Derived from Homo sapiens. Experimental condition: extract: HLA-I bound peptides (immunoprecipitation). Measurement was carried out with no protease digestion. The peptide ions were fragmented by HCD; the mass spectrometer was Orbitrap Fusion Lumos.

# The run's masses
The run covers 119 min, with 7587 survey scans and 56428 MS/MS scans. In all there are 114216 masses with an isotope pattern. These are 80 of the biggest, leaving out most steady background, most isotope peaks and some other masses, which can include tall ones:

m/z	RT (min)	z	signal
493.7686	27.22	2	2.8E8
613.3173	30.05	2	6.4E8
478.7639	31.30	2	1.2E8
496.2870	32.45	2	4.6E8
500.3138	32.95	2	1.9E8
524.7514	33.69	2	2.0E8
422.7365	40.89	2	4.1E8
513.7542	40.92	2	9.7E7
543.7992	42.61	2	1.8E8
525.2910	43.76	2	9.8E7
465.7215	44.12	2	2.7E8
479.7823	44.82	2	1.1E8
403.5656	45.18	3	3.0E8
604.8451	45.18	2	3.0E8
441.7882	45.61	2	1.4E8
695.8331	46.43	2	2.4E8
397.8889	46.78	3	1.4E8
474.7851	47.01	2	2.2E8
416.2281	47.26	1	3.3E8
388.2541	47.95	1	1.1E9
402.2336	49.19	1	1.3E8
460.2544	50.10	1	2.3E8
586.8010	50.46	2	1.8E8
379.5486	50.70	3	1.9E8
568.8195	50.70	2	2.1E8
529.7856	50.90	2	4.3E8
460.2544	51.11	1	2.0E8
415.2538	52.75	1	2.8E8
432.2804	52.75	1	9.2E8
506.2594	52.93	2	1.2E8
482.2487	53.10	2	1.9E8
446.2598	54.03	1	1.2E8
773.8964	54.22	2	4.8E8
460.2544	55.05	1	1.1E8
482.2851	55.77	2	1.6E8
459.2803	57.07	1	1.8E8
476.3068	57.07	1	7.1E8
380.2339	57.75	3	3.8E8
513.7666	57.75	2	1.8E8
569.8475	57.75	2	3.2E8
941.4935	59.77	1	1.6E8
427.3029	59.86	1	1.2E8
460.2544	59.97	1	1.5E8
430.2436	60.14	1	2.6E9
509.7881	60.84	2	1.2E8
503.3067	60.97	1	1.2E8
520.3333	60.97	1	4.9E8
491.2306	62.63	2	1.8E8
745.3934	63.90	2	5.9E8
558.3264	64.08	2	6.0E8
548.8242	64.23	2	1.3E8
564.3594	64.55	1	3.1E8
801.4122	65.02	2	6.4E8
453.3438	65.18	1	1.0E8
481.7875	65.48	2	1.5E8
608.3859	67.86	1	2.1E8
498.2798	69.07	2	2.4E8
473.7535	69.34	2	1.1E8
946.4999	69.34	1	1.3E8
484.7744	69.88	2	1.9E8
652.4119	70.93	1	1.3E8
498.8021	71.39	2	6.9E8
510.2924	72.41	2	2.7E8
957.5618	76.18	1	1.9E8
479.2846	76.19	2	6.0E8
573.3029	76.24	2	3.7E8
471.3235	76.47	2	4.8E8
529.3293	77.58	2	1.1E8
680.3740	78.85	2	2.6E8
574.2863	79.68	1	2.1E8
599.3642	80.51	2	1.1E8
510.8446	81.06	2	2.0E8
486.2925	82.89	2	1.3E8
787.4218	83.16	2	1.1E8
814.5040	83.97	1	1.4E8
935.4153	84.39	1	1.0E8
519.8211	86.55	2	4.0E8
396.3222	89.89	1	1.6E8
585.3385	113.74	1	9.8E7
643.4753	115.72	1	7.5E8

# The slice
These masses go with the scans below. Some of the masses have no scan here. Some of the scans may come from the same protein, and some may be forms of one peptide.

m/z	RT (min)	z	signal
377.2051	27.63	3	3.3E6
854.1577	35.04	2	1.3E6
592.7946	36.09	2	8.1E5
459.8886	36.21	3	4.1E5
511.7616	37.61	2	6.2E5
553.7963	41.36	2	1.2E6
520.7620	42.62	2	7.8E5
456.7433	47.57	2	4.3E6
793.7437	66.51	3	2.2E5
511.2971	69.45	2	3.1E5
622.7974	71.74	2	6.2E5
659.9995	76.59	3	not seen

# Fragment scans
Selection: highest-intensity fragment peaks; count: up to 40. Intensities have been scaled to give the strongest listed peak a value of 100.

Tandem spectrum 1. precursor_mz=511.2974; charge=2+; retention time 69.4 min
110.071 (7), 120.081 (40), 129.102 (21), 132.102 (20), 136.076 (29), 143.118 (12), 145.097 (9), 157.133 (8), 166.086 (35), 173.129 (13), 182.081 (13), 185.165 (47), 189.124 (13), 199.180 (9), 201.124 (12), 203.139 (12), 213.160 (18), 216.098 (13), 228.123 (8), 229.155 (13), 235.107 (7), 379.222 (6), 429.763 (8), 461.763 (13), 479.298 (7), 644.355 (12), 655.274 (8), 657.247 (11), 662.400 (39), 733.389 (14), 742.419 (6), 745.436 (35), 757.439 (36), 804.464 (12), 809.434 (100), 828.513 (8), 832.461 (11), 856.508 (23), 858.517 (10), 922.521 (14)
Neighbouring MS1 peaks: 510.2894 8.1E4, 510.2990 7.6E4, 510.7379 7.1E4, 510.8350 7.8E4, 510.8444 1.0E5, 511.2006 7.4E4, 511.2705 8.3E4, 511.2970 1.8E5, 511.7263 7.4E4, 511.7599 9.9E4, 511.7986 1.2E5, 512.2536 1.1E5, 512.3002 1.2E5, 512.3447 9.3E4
Matches:
1) VLM[Oxidation]ARLGVF (confidence 99%)
Marked peaks:
120.08	imm. F
166.09	y1
185.17	a2
213.16	b2
379.22	b7^2
429.76	y8-CH4SO^2
461.76	y8^2
479.30	prec-CH4SO^2
662.40	y6
745.44	y7-CH4SO
757.44	b7
809.43	y7
828.51	a8
856.51	b8
858.52	y8-CH4SO
922.52	y8

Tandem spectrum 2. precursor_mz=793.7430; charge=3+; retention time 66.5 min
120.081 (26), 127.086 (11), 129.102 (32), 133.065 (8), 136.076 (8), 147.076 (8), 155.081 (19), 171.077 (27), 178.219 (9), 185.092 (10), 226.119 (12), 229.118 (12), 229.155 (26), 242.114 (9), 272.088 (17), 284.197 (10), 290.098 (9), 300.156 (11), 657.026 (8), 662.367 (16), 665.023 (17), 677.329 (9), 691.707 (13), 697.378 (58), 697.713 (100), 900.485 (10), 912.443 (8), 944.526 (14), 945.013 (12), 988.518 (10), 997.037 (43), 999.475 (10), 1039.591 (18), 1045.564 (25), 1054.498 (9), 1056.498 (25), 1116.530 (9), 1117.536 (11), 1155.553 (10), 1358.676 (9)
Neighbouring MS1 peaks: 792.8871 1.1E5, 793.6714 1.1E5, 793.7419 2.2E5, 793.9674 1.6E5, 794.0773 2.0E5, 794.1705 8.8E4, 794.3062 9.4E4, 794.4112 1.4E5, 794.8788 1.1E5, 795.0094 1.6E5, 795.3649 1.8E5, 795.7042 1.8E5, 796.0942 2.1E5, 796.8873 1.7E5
Matches:
1) SSDPPFEVRGANQWIKFKSVS (confidence 60%)
Marked peaks:
120.08	imm. F
147.08	a2
272.09	b3-H2O
290.10	b3
697.38	y18^3
697.71	y18^3 M+1
988.52	y17-NH3^2
997.04	y17^2
1045.56	y18^2
1054.50	b10-H2O

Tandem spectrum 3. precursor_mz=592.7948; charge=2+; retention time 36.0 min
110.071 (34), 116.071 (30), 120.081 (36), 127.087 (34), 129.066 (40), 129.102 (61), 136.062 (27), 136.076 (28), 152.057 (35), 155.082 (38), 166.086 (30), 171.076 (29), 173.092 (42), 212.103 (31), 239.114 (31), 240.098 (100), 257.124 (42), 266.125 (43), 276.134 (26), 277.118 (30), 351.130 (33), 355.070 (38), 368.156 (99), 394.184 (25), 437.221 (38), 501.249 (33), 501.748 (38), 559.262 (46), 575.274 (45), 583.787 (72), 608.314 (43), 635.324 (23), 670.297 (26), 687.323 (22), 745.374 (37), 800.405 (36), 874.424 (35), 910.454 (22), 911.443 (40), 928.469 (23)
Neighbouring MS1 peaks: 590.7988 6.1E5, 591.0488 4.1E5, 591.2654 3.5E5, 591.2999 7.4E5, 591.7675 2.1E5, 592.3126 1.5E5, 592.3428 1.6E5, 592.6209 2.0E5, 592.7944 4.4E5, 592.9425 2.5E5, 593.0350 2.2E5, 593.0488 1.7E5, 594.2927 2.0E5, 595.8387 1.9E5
Matches:
1) QQQLQHQQF (confidence 99%)
Marked peaks:
110.07	imm. H
120.08	imm. F
166.09	y1
239.11	b2-H2O
240.10	b2-NH3
257.12	b2
266.13	int. QH
276.13	y2-H2O
277.12	y2-NH3
368.16	b3-NH3
394.18	int. QHQ
437.22	b7-H2O^2
501.25	b8-H2O^2
501.75	b8-H2O^2 M+1
559.26	y4
583.79	prec-H2O^2
608.31	b5-H2O
670.30	y5-NH3
687.32	y5
745.37	b6-H2O
800.41	y6
874.42	b7-NH3
911.44	y7-NH3
928.47	y7

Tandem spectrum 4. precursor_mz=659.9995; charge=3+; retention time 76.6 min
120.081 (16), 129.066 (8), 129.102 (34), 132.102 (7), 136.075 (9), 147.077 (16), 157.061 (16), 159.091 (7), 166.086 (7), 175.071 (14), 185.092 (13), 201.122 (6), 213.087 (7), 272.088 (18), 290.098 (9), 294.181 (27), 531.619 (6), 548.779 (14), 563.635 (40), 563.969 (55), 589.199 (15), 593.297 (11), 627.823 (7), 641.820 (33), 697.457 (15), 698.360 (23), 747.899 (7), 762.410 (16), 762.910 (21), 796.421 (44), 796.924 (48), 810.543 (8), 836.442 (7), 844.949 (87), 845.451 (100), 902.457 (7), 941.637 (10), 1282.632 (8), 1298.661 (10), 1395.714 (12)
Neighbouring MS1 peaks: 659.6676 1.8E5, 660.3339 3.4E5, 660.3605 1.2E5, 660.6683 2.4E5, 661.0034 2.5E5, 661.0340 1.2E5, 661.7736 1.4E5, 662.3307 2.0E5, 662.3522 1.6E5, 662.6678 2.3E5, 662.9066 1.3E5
Matches:
1) SSDPPFEVRGANQWIKF (confidence 90%)
Marked peaks:
120.08	imm. F
147.08	a2
157.06	b2-H2O
159.09	imm. W
166.09	y1
175.07	b2
272.09	b3-H2O
290.10	b3
294.18	y2
563.64	y14^3
563.97	y14^3 M+1
747.90	y12^2
796.42	y13^2
796.92	y13^2 M+1
836.44	y14-NH3^2
844.95	y14^2
845.45	y14^2 M+1
902.46	y15^2

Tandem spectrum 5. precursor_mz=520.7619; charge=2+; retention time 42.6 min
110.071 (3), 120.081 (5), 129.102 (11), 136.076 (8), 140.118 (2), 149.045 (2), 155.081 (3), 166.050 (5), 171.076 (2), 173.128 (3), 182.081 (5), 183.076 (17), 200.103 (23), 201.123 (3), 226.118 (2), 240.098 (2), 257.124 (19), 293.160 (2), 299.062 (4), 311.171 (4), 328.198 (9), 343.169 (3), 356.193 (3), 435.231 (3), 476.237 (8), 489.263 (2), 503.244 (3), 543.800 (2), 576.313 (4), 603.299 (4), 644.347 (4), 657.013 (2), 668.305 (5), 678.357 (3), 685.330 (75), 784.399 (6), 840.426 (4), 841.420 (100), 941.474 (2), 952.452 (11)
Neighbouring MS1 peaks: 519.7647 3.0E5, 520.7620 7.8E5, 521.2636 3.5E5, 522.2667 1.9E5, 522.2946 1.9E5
Matches:
1) AQGVPRYSY (confidence 99%)
Marked peaks:
136.08	imm. Y
182.08	y1
183.08	b2-NH3
200.10	b2
240.10	b3-NH3
257.12	b3
328.20	a4
343.17	y5^2
356.19	b4
435.23	b5-H2O
476.24	y8-H2O^2
668.31	y5-NH3
685.33	y5
784.40	y6
841.42	y7
952.45	y8-NH3

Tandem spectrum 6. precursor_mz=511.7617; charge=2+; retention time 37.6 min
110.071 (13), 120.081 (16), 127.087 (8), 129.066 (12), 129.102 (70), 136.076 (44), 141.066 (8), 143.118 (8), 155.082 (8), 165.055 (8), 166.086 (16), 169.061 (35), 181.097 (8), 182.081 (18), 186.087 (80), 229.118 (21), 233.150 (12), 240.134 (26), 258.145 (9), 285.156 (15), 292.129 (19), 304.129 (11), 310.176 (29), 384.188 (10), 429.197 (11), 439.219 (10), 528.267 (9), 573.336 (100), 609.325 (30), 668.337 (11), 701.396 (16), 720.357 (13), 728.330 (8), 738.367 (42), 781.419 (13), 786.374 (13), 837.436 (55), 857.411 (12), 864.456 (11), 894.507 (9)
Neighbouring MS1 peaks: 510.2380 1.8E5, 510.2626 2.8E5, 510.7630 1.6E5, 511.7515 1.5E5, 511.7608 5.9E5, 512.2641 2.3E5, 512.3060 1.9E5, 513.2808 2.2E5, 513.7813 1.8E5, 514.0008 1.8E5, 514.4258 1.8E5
Matches:
1) GQVEVAEKY (confidence 99%)
Marked peaks:
136.08	imm. Y
169.06	b2-NH3
182.08	y1
186.09	b2
229.12	int. VE
240.13	int. EK-H2O
258.15	int. EK
285.16	b3
310.18	y2
429.20	int. EVAE
439.22	y3
609.33	y5
720.36	y6-H2O
738.37	y6
837.44	y7

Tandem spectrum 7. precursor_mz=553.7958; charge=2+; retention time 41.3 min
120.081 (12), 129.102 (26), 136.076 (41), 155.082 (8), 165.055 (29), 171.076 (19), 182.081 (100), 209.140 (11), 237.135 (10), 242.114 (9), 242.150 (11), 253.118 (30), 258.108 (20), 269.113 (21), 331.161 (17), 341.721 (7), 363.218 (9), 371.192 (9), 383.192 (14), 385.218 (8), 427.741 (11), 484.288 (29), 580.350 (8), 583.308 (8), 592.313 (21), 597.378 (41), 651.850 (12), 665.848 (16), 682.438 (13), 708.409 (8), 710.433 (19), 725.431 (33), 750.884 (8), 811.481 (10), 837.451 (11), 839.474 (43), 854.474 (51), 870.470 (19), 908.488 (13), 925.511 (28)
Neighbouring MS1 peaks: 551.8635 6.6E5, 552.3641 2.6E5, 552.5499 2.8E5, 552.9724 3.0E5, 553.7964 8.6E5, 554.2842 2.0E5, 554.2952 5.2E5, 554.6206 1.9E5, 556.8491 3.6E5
Matches:
1) KQQVLQEAY (confidence 99%)
Marked peaks:
136.08	imm. Y
182.08	y1
242.15	int. LQ
253.12	y2
258.11	int. QE
363.22	b6^2
371.19	int. LQE
385.22	b3
427.74	b7^2
484.29	b4
580.35	b5-NH3
597.38	b5
708.41	b6-NH3
725.43	b6
837.45	b7-NH3
854.47	b7
908.49	b8-NH3
925.51	b8

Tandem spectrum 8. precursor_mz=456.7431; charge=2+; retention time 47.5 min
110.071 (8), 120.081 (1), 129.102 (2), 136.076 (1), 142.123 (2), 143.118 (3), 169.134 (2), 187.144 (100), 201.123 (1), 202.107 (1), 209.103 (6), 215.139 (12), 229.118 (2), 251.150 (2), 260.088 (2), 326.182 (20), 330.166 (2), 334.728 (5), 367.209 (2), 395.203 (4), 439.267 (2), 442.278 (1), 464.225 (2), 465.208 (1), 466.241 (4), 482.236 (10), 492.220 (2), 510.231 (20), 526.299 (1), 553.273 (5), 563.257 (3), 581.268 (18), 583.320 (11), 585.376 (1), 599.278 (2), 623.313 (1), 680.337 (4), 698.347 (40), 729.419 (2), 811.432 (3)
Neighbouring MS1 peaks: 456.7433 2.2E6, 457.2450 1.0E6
Matches:
1) TLDGSLHAV (confidence 99%)
Marked peaks:
110.07	imm. H
187.14	a2
201.12	int. SL
209.10	int. HA
215.14	b2
229.12	int. LD
251.15	int. LH
260.09	int. DGS
326.18	y3
330.17	b3
395.20	int. GSLH
439.27	y4
526.30	y5
583.32	y6
680.34	y7-H2O
698.35	y7
811.43	y8

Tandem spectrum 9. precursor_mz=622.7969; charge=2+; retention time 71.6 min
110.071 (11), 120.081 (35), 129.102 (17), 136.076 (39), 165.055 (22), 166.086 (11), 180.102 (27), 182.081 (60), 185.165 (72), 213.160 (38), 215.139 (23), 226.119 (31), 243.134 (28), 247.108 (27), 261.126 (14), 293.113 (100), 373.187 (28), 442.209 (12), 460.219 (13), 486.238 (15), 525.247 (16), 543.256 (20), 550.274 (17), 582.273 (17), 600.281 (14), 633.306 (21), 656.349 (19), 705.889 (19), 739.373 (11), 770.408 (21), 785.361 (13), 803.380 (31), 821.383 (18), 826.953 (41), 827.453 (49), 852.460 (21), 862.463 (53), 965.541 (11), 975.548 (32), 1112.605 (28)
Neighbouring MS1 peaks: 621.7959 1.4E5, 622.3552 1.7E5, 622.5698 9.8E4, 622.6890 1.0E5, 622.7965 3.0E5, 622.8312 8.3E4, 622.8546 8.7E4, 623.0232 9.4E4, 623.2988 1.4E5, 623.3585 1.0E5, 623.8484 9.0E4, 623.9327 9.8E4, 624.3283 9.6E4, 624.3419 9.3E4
Matches:
1) LM[Oxidation]PQFSTIEY (confidence 99%)
Marked peaks:
120.08	imm. F
136.08	imm. Y
182.08	y1
261.13	b2
293.11	y2-H2O
373.19	int. PQF
460.22	int. PQFS
486.24	b4
633.31	b5
803.38	b7-H2O
821.38	b7

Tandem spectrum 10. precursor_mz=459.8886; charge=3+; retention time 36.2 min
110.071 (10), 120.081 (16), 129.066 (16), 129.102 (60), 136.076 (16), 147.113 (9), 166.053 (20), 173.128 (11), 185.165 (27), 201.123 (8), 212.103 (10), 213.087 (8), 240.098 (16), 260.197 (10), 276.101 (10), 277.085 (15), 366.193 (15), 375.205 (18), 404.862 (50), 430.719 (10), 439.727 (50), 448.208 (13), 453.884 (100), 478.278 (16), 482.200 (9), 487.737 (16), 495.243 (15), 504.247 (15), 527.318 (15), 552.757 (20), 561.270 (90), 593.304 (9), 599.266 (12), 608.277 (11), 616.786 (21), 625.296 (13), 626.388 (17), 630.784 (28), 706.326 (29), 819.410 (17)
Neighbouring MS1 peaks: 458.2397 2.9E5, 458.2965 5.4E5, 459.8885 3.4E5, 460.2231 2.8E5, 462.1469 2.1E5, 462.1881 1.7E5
Matches:
1) QQNEERDGVRF (confidence 99%)
Marked peaks:
120.08	imm. F
240.10	b2-NH3
375.21	y6^2
430.72	y7-H2O^2
439.73	y7^2
453.88	prec-H2O^3
478.28	y4
482.20	b4-H2O
495.24	y8-H2O^2
504.25	y8^2
552.76	y9-NH3^2
561.27	y9^2
593.30	y5
616.79	y10-NH3^2
625.30	y10^2

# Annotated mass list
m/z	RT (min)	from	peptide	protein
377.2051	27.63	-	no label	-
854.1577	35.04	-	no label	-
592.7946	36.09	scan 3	QQQLQHQQF	ERN1
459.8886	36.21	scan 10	QQNEERDGVRF	SEC23B (or a close relative)
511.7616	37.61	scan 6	GQVEVAEKY	AS3MT
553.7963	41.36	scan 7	KQQVLQEAY	AS3MT
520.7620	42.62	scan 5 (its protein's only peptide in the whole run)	AQGVPRYSY	ZNF460 (rests on one peptide)
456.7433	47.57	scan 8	TLDGSLHAV	ERN1
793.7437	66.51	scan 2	SSDPPFEVRGANQWIKFKSVS (uncertain)	PDHA1, if the peptide is right
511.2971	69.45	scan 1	VLM[Oxidation]ARLGVF	SEC23B
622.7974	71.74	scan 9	LM[Oxidation]PQFSTIEY	SEC23B
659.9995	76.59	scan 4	SSDPPFEVRGANQWIKF	PDHA1

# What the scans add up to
- Scans 1, 9 and 10: 3 peptides of Protein transport protein Sec23B (SEC23B, Q15437). These scans cover residues 9-19, 110-119 and 526-534 of its 767 residues. 1 of the peptides could also come from a close relative.
- Scans 3 and 8: 2 peptides of Serine/threonine-protein kinase/endoribonuclease IRE1 (ERN1, O75460). These scans cover residues 37-45 and 471-479 of its 977 residues.
- Scans 6 and 7: 2 peptides of Arsenite methyltransferase (AS3MT, Q9HBK9). These scans cover residues 106-114 and 164-172 of its 375 residues.